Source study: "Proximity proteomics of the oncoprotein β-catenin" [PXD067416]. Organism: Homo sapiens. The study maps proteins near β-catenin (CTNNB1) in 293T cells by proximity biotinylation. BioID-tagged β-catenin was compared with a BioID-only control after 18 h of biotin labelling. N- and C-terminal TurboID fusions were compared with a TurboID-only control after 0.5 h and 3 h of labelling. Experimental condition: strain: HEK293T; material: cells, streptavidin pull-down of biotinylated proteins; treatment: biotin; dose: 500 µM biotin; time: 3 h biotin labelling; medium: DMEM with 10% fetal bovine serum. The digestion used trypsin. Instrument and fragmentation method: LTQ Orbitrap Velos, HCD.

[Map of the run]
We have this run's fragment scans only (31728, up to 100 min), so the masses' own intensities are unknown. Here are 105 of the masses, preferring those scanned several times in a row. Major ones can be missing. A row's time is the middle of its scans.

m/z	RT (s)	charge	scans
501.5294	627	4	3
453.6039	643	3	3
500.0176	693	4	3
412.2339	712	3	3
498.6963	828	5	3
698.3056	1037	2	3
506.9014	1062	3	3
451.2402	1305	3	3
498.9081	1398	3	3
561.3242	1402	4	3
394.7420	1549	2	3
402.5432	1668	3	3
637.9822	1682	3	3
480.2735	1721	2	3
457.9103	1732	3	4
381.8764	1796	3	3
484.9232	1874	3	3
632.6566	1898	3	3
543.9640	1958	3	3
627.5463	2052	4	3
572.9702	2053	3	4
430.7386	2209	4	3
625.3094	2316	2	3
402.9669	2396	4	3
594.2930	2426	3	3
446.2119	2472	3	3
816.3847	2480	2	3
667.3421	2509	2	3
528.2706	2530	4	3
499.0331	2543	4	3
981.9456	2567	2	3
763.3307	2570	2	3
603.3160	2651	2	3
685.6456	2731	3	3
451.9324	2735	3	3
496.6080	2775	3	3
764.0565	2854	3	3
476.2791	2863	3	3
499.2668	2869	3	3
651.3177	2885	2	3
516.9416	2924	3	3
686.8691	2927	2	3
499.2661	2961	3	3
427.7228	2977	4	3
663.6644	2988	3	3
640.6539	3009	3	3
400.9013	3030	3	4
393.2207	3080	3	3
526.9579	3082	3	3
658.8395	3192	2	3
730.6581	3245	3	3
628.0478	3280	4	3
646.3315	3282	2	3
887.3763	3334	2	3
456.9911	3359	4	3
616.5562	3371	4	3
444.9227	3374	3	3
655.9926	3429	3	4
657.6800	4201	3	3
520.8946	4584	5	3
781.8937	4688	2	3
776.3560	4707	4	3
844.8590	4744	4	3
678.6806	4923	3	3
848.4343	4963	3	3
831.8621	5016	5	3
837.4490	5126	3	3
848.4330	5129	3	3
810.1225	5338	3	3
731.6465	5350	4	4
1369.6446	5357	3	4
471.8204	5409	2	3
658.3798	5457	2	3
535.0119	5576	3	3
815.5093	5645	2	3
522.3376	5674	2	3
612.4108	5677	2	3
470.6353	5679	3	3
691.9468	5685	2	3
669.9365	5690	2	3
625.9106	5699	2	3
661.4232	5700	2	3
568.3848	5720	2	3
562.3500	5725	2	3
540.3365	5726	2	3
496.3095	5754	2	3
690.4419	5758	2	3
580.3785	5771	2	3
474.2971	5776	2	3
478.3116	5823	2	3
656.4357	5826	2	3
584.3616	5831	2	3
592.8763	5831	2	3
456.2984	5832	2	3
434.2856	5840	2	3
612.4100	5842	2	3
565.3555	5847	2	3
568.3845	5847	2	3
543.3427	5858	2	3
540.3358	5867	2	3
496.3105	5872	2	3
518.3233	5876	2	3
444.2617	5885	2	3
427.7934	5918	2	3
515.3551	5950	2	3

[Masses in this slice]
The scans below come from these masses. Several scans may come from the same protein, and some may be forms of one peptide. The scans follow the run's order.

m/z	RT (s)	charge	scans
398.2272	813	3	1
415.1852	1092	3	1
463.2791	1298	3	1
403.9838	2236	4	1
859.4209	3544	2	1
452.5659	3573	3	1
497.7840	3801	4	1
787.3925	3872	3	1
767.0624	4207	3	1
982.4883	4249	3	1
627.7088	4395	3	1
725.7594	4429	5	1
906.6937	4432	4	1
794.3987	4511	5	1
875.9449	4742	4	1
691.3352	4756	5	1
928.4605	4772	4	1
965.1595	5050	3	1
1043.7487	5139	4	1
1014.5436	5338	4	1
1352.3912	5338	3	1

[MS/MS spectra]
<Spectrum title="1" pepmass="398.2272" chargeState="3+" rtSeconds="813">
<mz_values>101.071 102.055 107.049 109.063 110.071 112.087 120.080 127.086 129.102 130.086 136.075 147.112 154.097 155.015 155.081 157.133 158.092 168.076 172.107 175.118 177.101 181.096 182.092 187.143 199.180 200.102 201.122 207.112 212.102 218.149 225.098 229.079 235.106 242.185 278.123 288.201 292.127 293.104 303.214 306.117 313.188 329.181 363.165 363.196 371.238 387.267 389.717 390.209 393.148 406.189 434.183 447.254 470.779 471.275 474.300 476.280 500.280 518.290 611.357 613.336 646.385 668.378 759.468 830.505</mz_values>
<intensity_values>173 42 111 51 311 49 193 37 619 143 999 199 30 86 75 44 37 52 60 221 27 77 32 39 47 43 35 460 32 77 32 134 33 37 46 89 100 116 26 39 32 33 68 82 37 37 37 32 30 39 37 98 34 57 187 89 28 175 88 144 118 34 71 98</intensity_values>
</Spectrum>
Interpretation: AYQALKATQAK (confidence 0.99)
Peak labels:
147.112: y1 +K
218.149: y2 +A
447.254: y4 +TQ
518.290: y5 +A
646.385: y6 +K
759.468: y7 +L
830.505: y8 +A
235.106: b2 +AY
363.165: b3 +Q
129.102: y1-18
130.086: y1-17
201.122: y2-17
329.181: y3-17
500.280: y5-18
470.779: y9-18^2+
471.275: y9-17^2+
207.112: a2
172.107: internal-QA-28
200.102: internal-QA
242.185: internal-LK
292.127: internal-YQ
313.188: internal-QAL
101.071: immonium Q
136.075: immonium Y

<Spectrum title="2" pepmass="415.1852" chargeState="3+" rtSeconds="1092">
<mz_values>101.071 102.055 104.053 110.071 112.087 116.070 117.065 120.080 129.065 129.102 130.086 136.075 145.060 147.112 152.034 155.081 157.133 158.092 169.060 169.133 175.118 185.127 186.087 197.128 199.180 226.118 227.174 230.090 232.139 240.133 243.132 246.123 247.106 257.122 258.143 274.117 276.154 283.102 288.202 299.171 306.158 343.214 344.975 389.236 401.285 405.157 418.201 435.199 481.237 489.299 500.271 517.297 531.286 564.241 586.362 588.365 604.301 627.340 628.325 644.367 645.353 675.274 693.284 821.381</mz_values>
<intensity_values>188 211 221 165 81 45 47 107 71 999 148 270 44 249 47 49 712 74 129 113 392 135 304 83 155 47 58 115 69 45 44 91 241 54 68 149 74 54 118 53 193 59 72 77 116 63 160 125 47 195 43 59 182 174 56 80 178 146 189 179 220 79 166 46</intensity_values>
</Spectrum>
Interpretation: QYMKEEEMR (confidence 0.99)
Peak labels:
175.118: y1 +R
306.158: y2 +M
435.199: y3 +E
564.241: y4 +E
693.284: y5 +E
821.381: y6 +K
158.092: y1-17
675.274: y5-18
274.117: b2-18
405.157: b3-18
101.071: a1
102.055: immonium E
104.053: immonium M
112.087: immonium R-17
136.075: immonium Y

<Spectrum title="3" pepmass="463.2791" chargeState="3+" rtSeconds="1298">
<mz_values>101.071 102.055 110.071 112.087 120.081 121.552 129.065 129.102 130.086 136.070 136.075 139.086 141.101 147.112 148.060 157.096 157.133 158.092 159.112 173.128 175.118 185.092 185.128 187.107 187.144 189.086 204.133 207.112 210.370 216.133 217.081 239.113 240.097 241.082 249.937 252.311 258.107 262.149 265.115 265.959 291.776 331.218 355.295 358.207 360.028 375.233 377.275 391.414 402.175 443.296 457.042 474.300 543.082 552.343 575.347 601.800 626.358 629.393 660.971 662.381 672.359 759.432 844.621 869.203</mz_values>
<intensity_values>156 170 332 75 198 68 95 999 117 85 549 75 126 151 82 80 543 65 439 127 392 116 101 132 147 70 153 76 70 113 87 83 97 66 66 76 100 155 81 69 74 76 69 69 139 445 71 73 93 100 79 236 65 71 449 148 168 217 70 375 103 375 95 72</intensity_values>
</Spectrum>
Interpretation: SKKVSVPSTVISR (confidence 0.98)
Peak labels:
175.118: y1 +R
262.149: y2 +S
375.233: y3 +I
474.300: y4 +V
575.347: y5 +T
662.381: y6 +S
759.432: y7 +P
216.133: b2 +SK
443.296: b4 +KV
629.393: b6 +SV
158.092: y1-17
358.207: y3-17
112.087: immonium R-17

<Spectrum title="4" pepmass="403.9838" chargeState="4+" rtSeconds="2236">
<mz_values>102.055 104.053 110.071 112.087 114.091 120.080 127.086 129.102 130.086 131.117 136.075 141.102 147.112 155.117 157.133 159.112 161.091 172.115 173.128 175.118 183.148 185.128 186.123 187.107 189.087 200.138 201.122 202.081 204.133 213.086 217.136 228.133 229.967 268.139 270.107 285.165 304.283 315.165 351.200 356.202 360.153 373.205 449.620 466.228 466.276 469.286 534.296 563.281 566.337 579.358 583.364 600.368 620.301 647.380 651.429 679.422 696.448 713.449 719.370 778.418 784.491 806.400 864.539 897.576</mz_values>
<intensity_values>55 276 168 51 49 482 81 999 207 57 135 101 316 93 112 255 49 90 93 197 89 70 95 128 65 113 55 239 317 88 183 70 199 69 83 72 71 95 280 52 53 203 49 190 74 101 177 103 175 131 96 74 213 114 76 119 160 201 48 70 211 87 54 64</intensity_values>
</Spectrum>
Interpretation: LQRAPLKSVGPDFGK (confidence 0.99)
Peak labels:
147.112: y1 +K
204.133: y2 +G
351.200: y3 +F
466.228: y4 +D
563.281: y5 +P
620.301: y6 +G
719.370: y7 +V
806.400: y8 +S
469.286: b4
566.337: b5 +P
679.422: b6 +L
129.102: y1-18
130.086: y1-17
186.123: y2-18
187.107: y2-17
651.429: a6
270.107: internal-GPD
356.202: internal-QRA
360.153: internal-PDF
112.087: immonium R-17
120.080: immonium F

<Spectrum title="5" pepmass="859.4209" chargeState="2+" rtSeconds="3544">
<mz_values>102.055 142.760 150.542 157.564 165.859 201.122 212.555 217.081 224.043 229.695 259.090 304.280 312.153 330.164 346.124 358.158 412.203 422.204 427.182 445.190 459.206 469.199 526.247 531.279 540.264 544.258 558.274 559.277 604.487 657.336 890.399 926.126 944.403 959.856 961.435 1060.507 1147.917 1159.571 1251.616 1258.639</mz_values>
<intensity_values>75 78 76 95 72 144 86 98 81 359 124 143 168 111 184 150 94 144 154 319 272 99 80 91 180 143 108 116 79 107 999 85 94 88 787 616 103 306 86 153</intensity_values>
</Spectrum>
Interpretation: LSEEVVVAPNQESGMK at M+1 (confidence 0.90)
Peak labels:
422.204: y4
890.399: y8
961.435: y9 +A
1060.507: y10 +V
1159.571: y11 +V
1258.639: y12 +V
201.122: b2 +LS
330.164: b3 +E
459.206: b4 +E
558.274: b5 +V
657.336: b6 +V
944.403: y9-17
312.153: b3-18
540.264: b5-18
217.081: internal-SE
259.090: internal-EE
346.124: internal-SEE
358.158: internal-EEV
445.190: internal-SEEV
469.199: internal-PNQE
102.055: immonium E
559.277: b5 isotope

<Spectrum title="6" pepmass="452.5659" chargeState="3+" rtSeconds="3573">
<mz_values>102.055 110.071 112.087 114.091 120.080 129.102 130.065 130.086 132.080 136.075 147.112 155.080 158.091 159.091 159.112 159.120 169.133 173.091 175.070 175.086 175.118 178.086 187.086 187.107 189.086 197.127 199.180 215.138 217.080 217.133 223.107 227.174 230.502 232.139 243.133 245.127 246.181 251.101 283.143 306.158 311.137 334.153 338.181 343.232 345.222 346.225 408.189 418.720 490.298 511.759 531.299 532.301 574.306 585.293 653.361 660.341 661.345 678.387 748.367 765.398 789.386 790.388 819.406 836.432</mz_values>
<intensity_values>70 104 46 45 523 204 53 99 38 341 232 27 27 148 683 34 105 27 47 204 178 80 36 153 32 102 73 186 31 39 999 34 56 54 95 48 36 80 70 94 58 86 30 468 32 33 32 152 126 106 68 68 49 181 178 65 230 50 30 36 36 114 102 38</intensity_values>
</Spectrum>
Interpretation: SVFWASSPYRR (confidence 0.99)
Peak labels:
175.118: y1 +R
765.398: y6
836.432: y7 +A
418.720: y7^2+
511.759: y8^2+ +W
585.293: y9^2+ +F
187.107: b2 +SV
158.091: y1-17
574.306: y4-17
661.345: y5-17
748.367: y6-17
819.406: y7-17
159.112: a2
112.087: immonium R-17
120.080: immonium F
136.075: immonium Y
159.091: immonium W

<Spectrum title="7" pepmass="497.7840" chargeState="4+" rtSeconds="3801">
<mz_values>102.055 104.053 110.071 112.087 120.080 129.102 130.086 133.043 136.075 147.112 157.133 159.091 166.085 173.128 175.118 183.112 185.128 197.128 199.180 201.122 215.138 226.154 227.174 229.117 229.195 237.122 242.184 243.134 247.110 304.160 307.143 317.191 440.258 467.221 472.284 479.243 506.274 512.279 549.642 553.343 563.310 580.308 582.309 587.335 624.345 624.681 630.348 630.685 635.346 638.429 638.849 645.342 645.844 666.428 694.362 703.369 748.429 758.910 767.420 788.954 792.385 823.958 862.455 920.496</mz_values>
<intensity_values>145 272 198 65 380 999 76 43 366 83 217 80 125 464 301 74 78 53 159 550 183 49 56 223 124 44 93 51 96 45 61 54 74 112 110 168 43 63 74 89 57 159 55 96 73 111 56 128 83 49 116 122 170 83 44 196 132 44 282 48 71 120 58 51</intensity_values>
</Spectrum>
Interpretation: VELLKELSRKPDIYER (confidence 0.99)
Peak labels:
175.118: y1 +R
304.160: y2 +E
467.221: y3 +Y
580.308: y4 +I
792.385: y6 +PD
582.309: y9^2+ +SRK
638.849: y10^2+ +L
703.369: y11^2+ +E
767.420: y12^2+ +K
823.958: y13^2+ +L
549.642: y13^3+
587.335: y14^3+ +L
630.348: y15^3+ +E
229.117: b2 +VE
694.362: y11-18^2+
758.910: y12-17^2+
201.122: a2
102.055: immonium E
112.087: immonium R-17
136.075: immonium Y

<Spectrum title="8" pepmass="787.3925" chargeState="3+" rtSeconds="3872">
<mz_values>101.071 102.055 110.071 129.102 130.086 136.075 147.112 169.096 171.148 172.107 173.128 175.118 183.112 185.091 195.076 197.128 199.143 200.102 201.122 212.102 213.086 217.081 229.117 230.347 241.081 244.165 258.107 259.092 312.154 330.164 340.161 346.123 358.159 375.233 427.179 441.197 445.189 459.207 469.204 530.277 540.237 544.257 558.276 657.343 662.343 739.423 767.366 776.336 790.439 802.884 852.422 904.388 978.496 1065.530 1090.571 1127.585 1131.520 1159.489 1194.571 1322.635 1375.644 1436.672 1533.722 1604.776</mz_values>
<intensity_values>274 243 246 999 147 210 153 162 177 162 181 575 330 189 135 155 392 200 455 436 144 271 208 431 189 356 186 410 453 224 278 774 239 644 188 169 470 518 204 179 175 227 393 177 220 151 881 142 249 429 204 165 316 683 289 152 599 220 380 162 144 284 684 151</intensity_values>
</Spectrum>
Interpretation: LSEEVVVAPNQESGMKTADSLR (confidence 0.99)
Peak labels:
175.118: y1 +R
375.233: y3 +SL
662.343: y6 +TAD
790.439: y7 +K
978.496: y9 +GM
1065.530: y10 +S
1194.571: y11 +E
1322.635: y12 +Q
1436.672: y13 +N
1533.722: y14 +P
767.366: y14^2+
802.884: y15^2+ +A
852.422: y16^2+ +V
201.122: b2 +LS
330.164: b3 +E
459.207: b4 +E
558.276: b5 +V
657.343: b6 +V
183.112: b2-18
312.154: b3-18
441.197: b4-18
173.128: a2
530.277: a5
169.096: internal-AP
171.148: internal-VV-28
199.143: internal-VV
212.102: internal-PN
217.081: internal-SE
229.117: internal-EV
241.081: internal-EE-18
258.107: internal-QE
259.092: internal-EE
340.161: internal-PNQ
346.123: internal-SEE
358.159: internal-EEV
445.189: internal-SEEV
469.204: internal-PNQE
101.071: immonium Q
102.055: immonium E

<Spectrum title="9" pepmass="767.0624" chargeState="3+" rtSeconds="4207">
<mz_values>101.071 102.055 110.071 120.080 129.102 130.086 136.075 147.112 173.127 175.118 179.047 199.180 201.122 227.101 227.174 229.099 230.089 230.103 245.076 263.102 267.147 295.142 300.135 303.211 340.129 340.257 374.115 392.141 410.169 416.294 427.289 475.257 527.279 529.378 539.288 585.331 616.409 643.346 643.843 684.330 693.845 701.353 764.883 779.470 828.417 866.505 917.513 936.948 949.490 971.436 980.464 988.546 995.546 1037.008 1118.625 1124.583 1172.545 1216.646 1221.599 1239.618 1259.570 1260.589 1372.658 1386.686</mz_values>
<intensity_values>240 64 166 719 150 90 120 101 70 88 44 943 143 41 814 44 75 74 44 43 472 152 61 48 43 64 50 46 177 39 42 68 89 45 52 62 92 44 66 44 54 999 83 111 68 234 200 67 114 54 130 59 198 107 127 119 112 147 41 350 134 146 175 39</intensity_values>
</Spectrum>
Interpretation: LLLSGTADGADLRTVDPETQAR (confidence 0.90)
Peak labels:
175.118: y1 +R
475.257: y4 +TQA
701.353: y6 +PE
643.346: y11^2+
764.883: y14^2+ +GAD
936.948: y18^2+
980.464: y19^2+ +S
1037.008: y20^2+ +L
227.174: b2 +LL
340.257: b3 +L
427.289: b4 +S
684.330: y6-17
199.180: a2
101.071: immonium Q
102.055: immonium E
643.843: y11^2+ isotope

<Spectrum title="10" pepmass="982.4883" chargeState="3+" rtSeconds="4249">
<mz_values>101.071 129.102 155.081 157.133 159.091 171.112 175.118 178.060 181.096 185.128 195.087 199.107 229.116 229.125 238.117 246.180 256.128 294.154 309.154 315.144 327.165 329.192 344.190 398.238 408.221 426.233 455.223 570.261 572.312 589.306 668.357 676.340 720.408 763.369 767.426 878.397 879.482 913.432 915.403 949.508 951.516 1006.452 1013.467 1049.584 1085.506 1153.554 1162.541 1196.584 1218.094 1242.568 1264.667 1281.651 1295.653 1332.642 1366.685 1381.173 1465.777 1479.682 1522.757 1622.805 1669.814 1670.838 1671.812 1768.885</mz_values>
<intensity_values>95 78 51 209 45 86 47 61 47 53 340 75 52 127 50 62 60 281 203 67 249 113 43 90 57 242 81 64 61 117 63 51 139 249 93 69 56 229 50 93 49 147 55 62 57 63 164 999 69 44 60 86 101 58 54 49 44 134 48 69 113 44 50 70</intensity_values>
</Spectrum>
Interpretation: ALPTQQ[Deamidated]GLQGRPAFPGYGVQDSSPYPGR (confidence 0.20); or ALPTQQGLQGRPAFPGYGVQDSSPYPGR at M+1 (confidence 0.15)
Peak labels, taking the likeliest candidate:
175.118: y1 +R
329.192: y3 +PG
589.306: y5 +PY
676.340: y6 +S
763.369: y7 +S
878.397: y8 +D
1006.452: y9 +Q
1162.541: y11 +GV
1479.682: y14 +PGY
1153.554: y22^2+
1218.094: y23^2+ +Q[Deamidated]
1332.642: y25^2+ +TQ
1381.173: y26^2+ +P
185.128: b2 +AL
238.117: y4-17^2+
157.133: a2
309.154: internal-PTQ-18
327.165: internal-PTQ
101.071: immonium Q

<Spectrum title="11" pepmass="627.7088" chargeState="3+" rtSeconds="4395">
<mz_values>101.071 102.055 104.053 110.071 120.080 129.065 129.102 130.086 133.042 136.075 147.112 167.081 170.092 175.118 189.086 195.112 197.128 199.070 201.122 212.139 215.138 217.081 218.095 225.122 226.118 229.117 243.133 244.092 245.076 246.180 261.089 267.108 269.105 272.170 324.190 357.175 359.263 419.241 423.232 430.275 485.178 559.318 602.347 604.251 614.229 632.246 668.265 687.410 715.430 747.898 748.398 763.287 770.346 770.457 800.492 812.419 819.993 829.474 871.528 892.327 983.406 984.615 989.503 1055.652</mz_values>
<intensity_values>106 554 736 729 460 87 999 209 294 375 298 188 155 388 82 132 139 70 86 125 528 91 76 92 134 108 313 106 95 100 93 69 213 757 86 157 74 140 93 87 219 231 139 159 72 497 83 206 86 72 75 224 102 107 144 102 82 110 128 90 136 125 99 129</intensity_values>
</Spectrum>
Interpretation: ELVELNKALALKEALAR (confidence 0.99)
Peak labels:
175.118: y1 +R
430.275: y4 +ALA
559.318: y5 +E
687.410: y6 +K
800.492: y7 +L
871.528: y8 +A
984.615: y9 +L
1055.652: y10 +A
770.457: y14^2+
819.993: y15^2+ +V
243.133: b2 +EL
225.122: b2-18
324.190: b3-18
102.055: a1
215.138: a2
357.175: internal-ELN

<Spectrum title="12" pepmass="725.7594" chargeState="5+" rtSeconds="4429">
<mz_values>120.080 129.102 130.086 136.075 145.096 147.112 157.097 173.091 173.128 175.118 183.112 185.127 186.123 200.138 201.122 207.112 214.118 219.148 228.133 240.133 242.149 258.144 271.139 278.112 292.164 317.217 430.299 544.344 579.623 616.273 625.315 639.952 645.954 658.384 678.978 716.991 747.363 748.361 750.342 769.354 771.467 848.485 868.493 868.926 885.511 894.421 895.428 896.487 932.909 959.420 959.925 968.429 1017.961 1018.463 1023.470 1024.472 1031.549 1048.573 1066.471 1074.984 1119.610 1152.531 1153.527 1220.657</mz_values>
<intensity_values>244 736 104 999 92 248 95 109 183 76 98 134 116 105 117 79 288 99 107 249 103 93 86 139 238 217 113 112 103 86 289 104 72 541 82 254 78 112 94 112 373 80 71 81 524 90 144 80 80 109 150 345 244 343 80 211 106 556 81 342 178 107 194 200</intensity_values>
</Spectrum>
Interpretation: YKYGYNAGEATHHAVDSAVNVGVTAYNINNIGIK at M+1 (confidence 0.85)
Peak labels:
147.112: y1 +K
317.217: y3 +GI
430.299: y4 +I
544.344: y5 +N
658.384: y6 +N
771.467: y7 +I
885.511: y8 +N
1048.573: y9 +Y
1119.610: y10 +A
1220.657: y11 +T
292.164: b2 +YK
932.909: b17^2+
968.429: b18^2+ +A
645.954: b18^3+
1017.961: b19^2+ +V
678.978: b19^3+
1074.984: b20^2+ +N
716.991: b20^3+
129.102: y1-18
130.086: y1-17
1031.549: y9-17
959.420: b18-18^2+
1066.471: b20-17^2+
145.096: internal-AT-28
157.097: internal-VG
173.091: internal-AT
173.128: internal-VT-28
183.112: internal-VT-18
186.123: internal-VN-28
200.138: internal-NI-28
201.122: internal-VT
214.118: internal-VN
228.133: internal-NI
240.133: internal-SAV-18
258.144: internal-SAV
271.139: internal-NVG
278.112: internal-YN
136.075: immonium Y
959.925: b18-18^2+ isotope
1018.463: b19^2+ isotope

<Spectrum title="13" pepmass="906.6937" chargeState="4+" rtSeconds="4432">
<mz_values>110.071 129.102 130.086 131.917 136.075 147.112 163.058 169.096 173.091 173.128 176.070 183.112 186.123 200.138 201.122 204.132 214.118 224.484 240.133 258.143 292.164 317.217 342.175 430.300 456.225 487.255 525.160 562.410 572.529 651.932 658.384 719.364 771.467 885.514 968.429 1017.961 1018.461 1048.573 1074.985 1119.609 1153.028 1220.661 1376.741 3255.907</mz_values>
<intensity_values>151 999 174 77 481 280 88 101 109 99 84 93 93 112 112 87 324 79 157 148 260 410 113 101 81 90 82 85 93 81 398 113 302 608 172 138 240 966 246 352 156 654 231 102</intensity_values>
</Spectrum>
Interpretation: YKYGYNAGEATHHAVDSAVNVGVTAYNINNIGIK (confidence 0.90)
Peak labels:
147.112: y1 +K
317.217: y3 +GI
430.300: y4 +I
658.384: y6 +NN
771.467: y7 +I
885.514: y8 +N
1048.573: y9 +Y
1119.609: y10 +A
1220.661: y11 +T
1376.741: y13 +GV
292.164: b2 +YK
968.429: b18^2+
1017.961: b19^2+ +V
1074.985: b20^2+ +N
1153.028: b22^2+ +VG
129.102: y1-18
130.086: y1-17
173.091: internal-AT
173.128: internal-VT-28
183.112: internal-VT-18
186.123: internal-VN-28
201.122: internal-VT
214.118: internal-VN
240.133: internal-SAV-18
258.143: internal-SAV
342.175: internal-NIN
456.225: internal-NINN
110.071: immonium H
136.075: immonium Y
1018.461: b19^2+ isotope

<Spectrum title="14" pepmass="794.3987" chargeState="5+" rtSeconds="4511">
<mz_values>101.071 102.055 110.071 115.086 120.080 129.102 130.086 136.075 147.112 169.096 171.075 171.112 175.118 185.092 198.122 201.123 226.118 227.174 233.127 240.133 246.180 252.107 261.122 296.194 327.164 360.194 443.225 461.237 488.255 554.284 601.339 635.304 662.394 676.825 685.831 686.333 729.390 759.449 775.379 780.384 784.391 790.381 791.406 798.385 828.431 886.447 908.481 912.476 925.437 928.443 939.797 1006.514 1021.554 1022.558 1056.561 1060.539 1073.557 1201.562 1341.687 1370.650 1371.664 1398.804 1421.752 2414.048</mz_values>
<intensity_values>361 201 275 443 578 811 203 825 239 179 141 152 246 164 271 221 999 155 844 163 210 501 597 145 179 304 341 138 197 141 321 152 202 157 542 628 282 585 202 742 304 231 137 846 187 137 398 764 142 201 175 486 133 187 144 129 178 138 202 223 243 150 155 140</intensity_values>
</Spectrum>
Interpretation: NHNMASRPLTFTPQPYVTSPAAYTDALLKPSASQYK at M+2 (confidence 0.90)
Peak labels:
147.112: y1 +K
780.384: y7
908.481: y8 +K
1021.554: y9 +L
1421.752: y13
828.431: y15^2+ +AY
912.476: y17^2+ +PA
1006.514: y19^2+ +TS
252.107: b2 +NH
635.304: b11^2+
1370.650: b12 +T
685.831: b12^2+
798.385: b14^2+ +PQ
928.443: b16^2+ +PY
129.102: y1-18
130.086: y1-17
676.825: b12-18^2+
169.096: internal-PA
185.092: internal-SP
198.122: internal-PQ-28
201.123: internal-VT
226.118: internal-PQ
227.174: internal-LL
233.127: internal-PY-28
240.133: internal-PAA
261.122: internal-PY
327.164: internal-TPQ
360.194: internal-PYV
461.237: internal-PYVT
488.255: internal-QPYV
101.071: immonium Q
110.071: immonium H
120.080: immonium F
136.075: immonium Y
686.333: b12^2+ isotope
1022.558: y9 isotope
1371.664: b12 isotope

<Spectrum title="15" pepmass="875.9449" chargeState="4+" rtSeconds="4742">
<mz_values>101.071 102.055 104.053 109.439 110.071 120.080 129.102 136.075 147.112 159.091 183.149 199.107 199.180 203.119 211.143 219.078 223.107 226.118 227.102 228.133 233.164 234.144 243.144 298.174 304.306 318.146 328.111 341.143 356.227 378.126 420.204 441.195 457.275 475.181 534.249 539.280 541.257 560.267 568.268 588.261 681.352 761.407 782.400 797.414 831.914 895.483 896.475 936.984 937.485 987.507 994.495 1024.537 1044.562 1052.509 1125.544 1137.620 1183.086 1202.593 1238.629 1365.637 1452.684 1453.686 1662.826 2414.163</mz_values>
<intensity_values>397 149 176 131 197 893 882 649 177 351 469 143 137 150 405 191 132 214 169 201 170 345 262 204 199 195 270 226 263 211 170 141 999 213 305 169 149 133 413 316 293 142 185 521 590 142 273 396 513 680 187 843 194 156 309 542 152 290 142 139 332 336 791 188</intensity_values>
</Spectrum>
Interpretation: NKITPENVQIIFDDPLPISYSQPEKVNGESK at M+1 (confidence 0.90)
Peak labels:
147.112: y1 +K
234.144: y2 +S
420.204: y4 +GE
534.249: y5 +N
761.407: y7 +KV
987.507: y9 +PE
1202.593: y11 +SQ
1452.684: y13 +SY
1662.826: y15 +PI
831.914: y15^2+
936.984: y17^2+ +PL
994.495: y18^2+ +D
1125.544: y20^2+ +FD
1238.629: y22^2+ +II
243.144: b2 +NK
356.227: b3 +I
457.275: b4 +T
797.414: b7 +PEN
896.475: b8 +V
1024.537: b9 +Q
1137.620: b10 +I
129.102: y1-18
226.118: b2-17
183.149: internal-PL-28
199.107: internal-TP
211.143: internal-PL
227.102: internal-PE
228.133: internal-VQ
298.174: internal-PIS
328.111: internal-DDP
341.143: internal-PEN
378.126: internal-FDD
441.195: internal-DDPL
475.181: internal-FDDP
568.268: internal-PENVQ
681.352: internal-PENVQI
101.071: immonium Q
102.055: immonium E
120.080: immonium F
136.075: immonium Y
937.485: y17^2+ isotope
1453.686: y13 isotope

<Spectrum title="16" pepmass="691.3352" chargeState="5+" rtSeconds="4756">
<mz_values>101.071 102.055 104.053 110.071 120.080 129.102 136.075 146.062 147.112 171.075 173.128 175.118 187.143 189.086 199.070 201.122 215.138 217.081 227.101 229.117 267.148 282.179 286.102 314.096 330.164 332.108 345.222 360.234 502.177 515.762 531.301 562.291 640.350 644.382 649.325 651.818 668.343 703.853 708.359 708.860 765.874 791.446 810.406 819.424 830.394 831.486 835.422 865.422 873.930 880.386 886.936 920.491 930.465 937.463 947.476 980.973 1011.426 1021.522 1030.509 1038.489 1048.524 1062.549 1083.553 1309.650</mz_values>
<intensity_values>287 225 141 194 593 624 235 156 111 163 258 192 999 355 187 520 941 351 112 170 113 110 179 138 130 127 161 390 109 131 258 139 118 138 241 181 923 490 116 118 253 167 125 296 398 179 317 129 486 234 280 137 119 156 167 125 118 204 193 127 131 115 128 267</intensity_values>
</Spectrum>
Interpretation: LSVKDFEQTLDTDSTLEDLSGHSVSVSSDKGR (confidence 0.99)
Peak labels:
175.118: y1 +R
360.234: y3 +KG
562.291: y5 +SD
649.325: y6 +S
835.422: y8 +SV
1021.522: y10 +SV
651.818: y13^2+ +SGH
708.359: y14^2+ +L
765.874: y15^2+ +D
830.394: y16^2+ +E
886.936: y17^2+ +L
937.463: y18^2+ +T
980.973: y19^2+ +S
1038.489: y20^2+ +D
201.122: b2 +LS
819.424: b7
947.476: b8 +Q
1048.524: b9 +T
282.179: b3-18
1030.509: b9-18
515.762: b9-18^2+
173.128: a2
314.096: internal-DTD-18
330.164: internal-TLD
332.108: internal-DTD
101.071: immonium Q
102.055: immonium E
110.071: immonium H
120.080: immonium F
708.860: y14^2+ isotope

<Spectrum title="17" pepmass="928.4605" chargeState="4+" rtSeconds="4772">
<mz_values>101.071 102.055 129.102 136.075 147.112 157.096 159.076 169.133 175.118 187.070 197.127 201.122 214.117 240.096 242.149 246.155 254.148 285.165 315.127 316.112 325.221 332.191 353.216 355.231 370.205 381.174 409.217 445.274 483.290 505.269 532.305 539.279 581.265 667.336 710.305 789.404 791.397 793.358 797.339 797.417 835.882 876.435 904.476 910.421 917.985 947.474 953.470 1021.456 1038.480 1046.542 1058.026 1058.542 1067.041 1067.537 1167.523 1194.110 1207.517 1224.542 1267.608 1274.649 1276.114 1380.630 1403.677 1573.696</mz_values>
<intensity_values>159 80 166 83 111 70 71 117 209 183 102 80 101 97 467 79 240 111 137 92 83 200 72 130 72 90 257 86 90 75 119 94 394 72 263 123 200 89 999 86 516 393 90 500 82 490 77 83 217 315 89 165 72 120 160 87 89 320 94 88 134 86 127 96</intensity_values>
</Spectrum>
Interpretation: QRPDLGSAQKGLQVDLQSDGAAAEDIVASEQSLGQK at M+1 (confidence 0.90)
Peak labels:
147.112: y1 +K
332.191: y3 +GQ
445.274: y4 +L
532.305: y5 +S
789.404: y7 +EQ
876.435: y8 +S
947.474: y9 +A
1046.542: y10 +V
1274.649: y12 +DI
285.165: b2 +QR
953.470: b9
797.417: b15^2+
917.985: b17^2+ +LQ
1276.114: b25^2+
129.102: y1-18
1267.608: b25-17^2+
101.071: a1
214.117: internal-AAA
315.127: internal-DGAA
316.112: internal-AED
102.055: immonium E

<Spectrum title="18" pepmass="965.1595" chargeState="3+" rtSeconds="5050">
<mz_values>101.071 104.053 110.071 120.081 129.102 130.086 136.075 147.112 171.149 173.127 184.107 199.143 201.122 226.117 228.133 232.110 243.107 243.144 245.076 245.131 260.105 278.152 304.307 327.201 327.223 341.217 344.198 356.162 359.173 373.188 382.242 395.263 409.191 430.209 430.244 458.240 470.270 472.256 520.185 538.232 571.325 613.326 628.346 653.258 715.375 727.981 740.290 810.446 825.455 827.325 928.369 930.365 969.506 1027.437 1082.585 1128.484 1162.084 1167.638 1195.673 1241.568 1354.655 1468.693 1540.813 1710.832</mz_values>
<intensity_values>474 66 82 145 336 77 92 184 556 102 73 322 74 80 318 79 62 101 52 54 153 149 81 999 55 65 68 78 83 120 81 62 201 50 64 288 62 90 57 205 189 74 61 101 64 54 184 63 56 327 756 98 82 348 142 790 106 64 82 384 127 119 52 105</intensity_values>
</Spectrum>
Interpretation: VVQMLGSLGGQINKNLLTVTSSDEMMK (confidence 0.99)
Peak labels:
147.112: y1 +K
278.152: y2 +M
409.191: y3 +M
538.232: y4 +E
653.258: y5 +D
740.290: y6 +S
827.325: y7 +S
928.369: y8 +T
1027.437: y9 +V
1128.484: y10 +T
1241.568: y11 +L
1354.655: y12 +L
1468.693: y13 +N
1710.832: y15 +NK
1162.084: y22^2+
199.143: b2 +VV
327.201: b3 +Q
458.240: b4 +M
571.325: b5 +L
628.346: b6 +G
715.375: b7 +S
129.102: y1-18
130.086: y1-17
810.446: b8-18
171.149: a2
430.244: a4
173.127: internal-SL-28
201.122: internal-SL
228.133: internal-VQ
232.110: internal-QM-28
243.107: internal-GGQ
243.144: internal-NK
245.076: internal-DE
245.131: internal-ML
260.105: internal-QM
341.217: internal-NLL
359.173: internal-VQM
373.188: internal-QML
430.209: internal-QMLG
470.270: internal-INKN
472.256: internal-VQML
101.071: immonium Q
104.053: immonium M

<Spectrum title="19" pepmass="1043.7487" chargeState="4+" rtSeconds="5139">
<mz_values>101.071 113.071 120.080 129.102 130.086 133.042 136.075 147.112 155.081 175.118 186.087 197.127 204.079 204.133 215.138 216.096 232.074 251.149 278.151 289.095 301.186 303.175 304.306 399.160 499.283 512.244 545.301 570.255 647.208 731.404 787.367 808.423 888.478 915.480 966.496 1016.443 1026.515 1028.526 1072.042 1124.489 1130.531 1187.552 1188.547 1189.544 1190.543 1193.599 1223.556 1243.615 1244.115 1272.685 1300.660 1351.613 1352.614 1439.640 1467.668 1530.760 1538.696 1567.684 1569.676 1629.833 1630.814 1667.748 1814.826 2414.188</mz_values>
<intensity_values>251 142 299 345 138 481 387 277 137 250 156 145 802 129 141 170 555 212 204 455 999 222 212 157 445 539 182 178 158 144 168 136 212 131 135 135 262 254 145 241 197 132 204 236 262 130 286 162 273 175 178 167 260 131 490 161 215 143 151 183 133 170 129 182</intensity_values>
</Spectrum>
Interpretation: SSSHLPANSQDVQGYITN[Deamidated]QSPESIVEEAQGKLTELEQR at M+1 (confidence 0.65); or SSSHLPANSQDVQGYITNQ[Deamidated]SPESIVEEAQGKLTELEQR at M+1 (confidence 0.15); or SSSHLPANSQDVQGYITNQSPESIVEEAQGKLTELEQR at M+2 (confidence 0.10)
Peak labels, taking the likeliest candidate:
175.118: y1 +R
303.175: y2 +Q
545.301: y4 +LE
888.478: y7 +LTE
1272.685: y11
1530.760: y13 +EE
1629.833: y14 +V
915.480: y16^2+ +SI
1028.526: y18^2+ +PE
1072.042: y19^2+ +S
1244.115: y22^2+ +TN[Deamidated]Q
1300.660: y23^2+ +I
399.160: b4
512.244: b5 +L
1124.489: b11
1223.556: b12 +V
1351.613: b13 +Q
1667.748: b16-17
101.071: immonium Q
136.075: immonium Y
1352.614: b13 isotope
1630.814: y14 isotope

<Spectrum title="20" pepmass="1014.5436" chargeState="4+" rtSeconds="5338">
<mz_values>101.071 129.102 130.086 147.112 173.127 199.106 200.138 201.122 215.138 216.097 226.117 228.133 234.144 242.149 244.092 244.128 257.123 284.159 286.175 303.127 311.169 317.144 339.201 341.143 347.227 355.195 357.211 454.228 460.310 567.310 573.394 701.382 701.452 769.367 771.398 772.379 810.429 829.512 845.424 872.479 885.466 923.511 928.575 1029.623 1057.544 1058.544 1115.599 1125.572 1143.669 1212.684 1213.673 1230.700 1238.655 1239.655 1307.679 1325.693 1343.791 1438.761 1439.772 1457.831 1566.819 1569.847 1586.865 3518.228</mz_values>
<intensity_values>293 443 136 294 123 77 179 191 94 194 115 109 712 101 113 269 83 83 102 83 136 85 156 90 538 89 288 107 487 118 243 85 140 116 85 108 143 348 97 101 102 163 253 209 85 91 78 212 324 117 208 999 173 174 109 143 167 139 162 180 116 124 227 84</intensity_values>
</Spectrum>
Interpretation: DKLPENLLSDLSLQSLTALTSQVENISNTVQQLLLSK at M+2 (confidence 0.70); or DKLPENLLSDLSLQSLTALTSQ[Deamidated]VENISNTVQQLLLSK at M+1 (confidence 0.20)
Peak labels, taking the likeliest candidate:
147.112: y1 +K
234.144: y2 +S
347.227: y3 +L
460.310: y4 +L
573.394: y5 +L
701.452: y6 +Q
829.512: y7 +Q
928.575: y8 +V
1029.623: y9 +T
1143.669: y10 +N
1230.700: y11 +S
1343.791: y12 +I
1457.831: y13 +N
1586.865: y14 +E
244.128: b2 +DK
357.211: b3 +L
810.429: b7
923.511: b8 +L
1125.572: b10 +SD
1238.655: b11 +L
1325.693: b12 +S
1438.761: b13 +L
1566.819: b14 +Q
129.102: y1-18
130.086: y1-17
1212.684: y11-18
1213.673: y11-17
1569.847: y14-17
226.117: b2-18
339.201: b3-18
1307.679: b12-18
173.127: internal-LS-28
200.138: internal-NL-28
201.122: internal-LS
215.138: internal-LT
216.097: internal-QS
228.133: internal-NL
242.149: internal-LQ
244.092: internal-EN
257.123: internal-QQ
286.175: internal-LTA
303.127: internal-SNT
317.144: internal-TSQ
341.143: internal-PEN
454.228: internal-LPEN
567.310: internal-PENLL
101.071: immonium Q
1239.655: b11 isotope
1439.772: b13 isotope

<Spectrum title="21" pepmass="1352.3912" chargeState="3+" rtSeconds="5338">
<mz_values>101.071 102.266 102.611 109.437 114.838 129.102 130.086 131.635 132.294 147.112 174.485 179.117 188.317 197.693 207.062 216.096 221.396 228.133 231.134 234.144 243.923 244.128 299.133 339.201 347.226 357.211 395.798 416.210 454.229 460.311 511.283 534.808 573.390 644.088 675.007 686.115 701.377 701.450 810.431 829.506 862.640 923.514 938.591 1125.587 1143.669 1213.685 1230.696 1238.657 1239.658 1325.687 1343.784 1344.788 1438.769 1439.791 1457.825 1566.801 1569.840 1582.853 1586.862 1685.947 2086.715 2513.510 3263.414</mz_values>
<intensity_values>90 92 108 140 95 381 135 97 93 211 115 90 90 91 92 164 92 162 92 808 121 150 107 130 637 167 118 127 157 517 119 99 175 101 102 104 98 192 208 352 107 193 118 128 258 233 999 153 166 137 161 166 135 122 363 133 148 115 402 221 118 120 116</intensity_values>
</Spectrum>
Interpretation: DKLPENLLSDLSLQSLTALTSQVENISNTVQQLLLSK at M+2 (confidence 0.90); or DKLPENLLSDLSLQSLTALTSQ[Deamidated]VENISNTVQQLLLSK at M+1 (confidence 0.05)
Peak labels, taking the likeliest candidate:
147.112: y1 +K
234.144: y2 +S
347.226: y3 +L
460.311: y4 +L
573.390: y5 +L
701.450: y6 +Q
829.506: y7 +Q
1143.669: y10 +NTV
1230.696: y11 +S
1343.784: y12 +I
1457.825: y13 +N
1586.862: y14 +E
1685.947: y15 +V
244.128: b2 +DK
357.211: b3 +L
810.431: b7
923.514: b8 +L
1238.657: b11 +SDL
1325.687: b12 +S
1438.769: b13 +L
129.102: y1-18
130.086: y1-17
1213.685: y11-17
1569.840: y14-17
339.201: b3-18
216.096: internal-QS
228.133: internal-NL
416.210: internal-SLQS
454.229: internal-LPEN
101.071: immonium Q
1239.658: b11 isotope
1344.788: y12 isotope
1439.791: b13 isotope

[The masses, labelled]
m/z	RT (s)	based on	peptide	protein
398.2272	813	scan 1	AYQALKATQAK	RPL7L1
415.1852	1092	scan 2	QYMKEEEMR	CEP350
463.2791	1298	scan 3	SKKVSVPSTVISR	ANKRD17
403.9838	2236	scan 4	LQRAPLKSVGPDFGK	PRKDC
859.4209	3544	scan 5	LSEEVVVAPNQESGMK at M+1	ZC3H14
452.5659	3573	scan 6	SVFWASSPYRR	SEC16A
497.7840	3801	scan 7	VELLKELSRKPDIYER	MCM4
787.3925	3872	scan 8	LSEEVVVAPNQESGMKTADSLR	ZC3H14
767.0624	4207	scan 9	LLLSGTADGADLRTVDPETQAR	ANKRD17
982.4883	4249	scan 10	ALPTQQ[Deamidated]GLQGRPAFPGYGVQDSSPYPGR (only a guess)	RAI1, if the peptide is right
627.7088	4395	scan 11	ELVELNKALALKEALAR	KIF4A
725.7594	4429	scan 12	YKYGYNAGEATHHAVDSAVNVGVTAYNINNIGIK at M+1	SPART
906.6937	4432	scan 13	YKYGYNAGEATHHAVDSAVNVGVTAYNINNIGIK	SPART
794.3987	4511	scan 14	NHNMASRPLTFTPQPYVTSPAAYTDALLKPSASQYK at M+2	CEP350
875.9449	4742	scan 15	NKITPENVQIIFDDPLPISYSQPEKVNGESK at M+1	ANKRD17
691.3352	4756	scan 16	LSVKDFEQTLDTDSTLEDLSGHSVSVSSDKGR	CEP350
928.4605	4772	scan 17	QRPDLGSAQKGLQVDLQSDGAAAEDIVASEQSLGQK at M+1	MCM4
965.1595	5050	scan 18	VVQMLGSLGGQINKNLLTVTSSDEMMK	PRKDC
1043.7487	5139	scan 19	SSSHLPANSQDVQGYITN[Deamidated]QSPESIVEEAQGKLTELEQR at M+1 (uncertain)	ANKRD17
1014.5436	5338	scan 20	DKLPENLLSDLSLQSLTALTSQVENISNTVQQLLLSK at M+2 (uncertain)	RAI1
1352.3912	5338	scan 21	DKLPENLLSDLSLQSLTALTSQVENISNTVQQLLLSK at M+2	RAI1

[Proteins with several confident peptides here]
- Scans 2, 14 and 16: 3 peptides of Centrosome-associated protein 350 (CEP350, Q5VT06). These scans cover residues 784-819, 1218-1249 and 1686-1694 of its 3117 residues.
- Scans 3, 9, 15 and 19: 4 peptides of Ankyrin repeat domain-containing protein 17 (ANKRD17, O75179). These scans cover residues 153-174, 784-821, 1574-1604 and 1727-1739 of its 2603 residues.
- Scans 4 and 18: 2 peptides of DNA-dependent protein kinase catalytic subunit (PRKDC, P78527). These scans cover residues 855-881 and 2688-2702 of its 4128 residues.
- Scans 5 and 8: 2 peptides of Zinc finger CCCH domain-containing protein 14 (ZC3H14, Q6PJT7). These scans cover residues 474-495 of its 736 residues.
- Scans 7 and 17: 2 peptides of DNA replication licensing factor MCM4 (MCM4, P33991). These scans cover residues 114-149 and 446-461 of its 863 residues.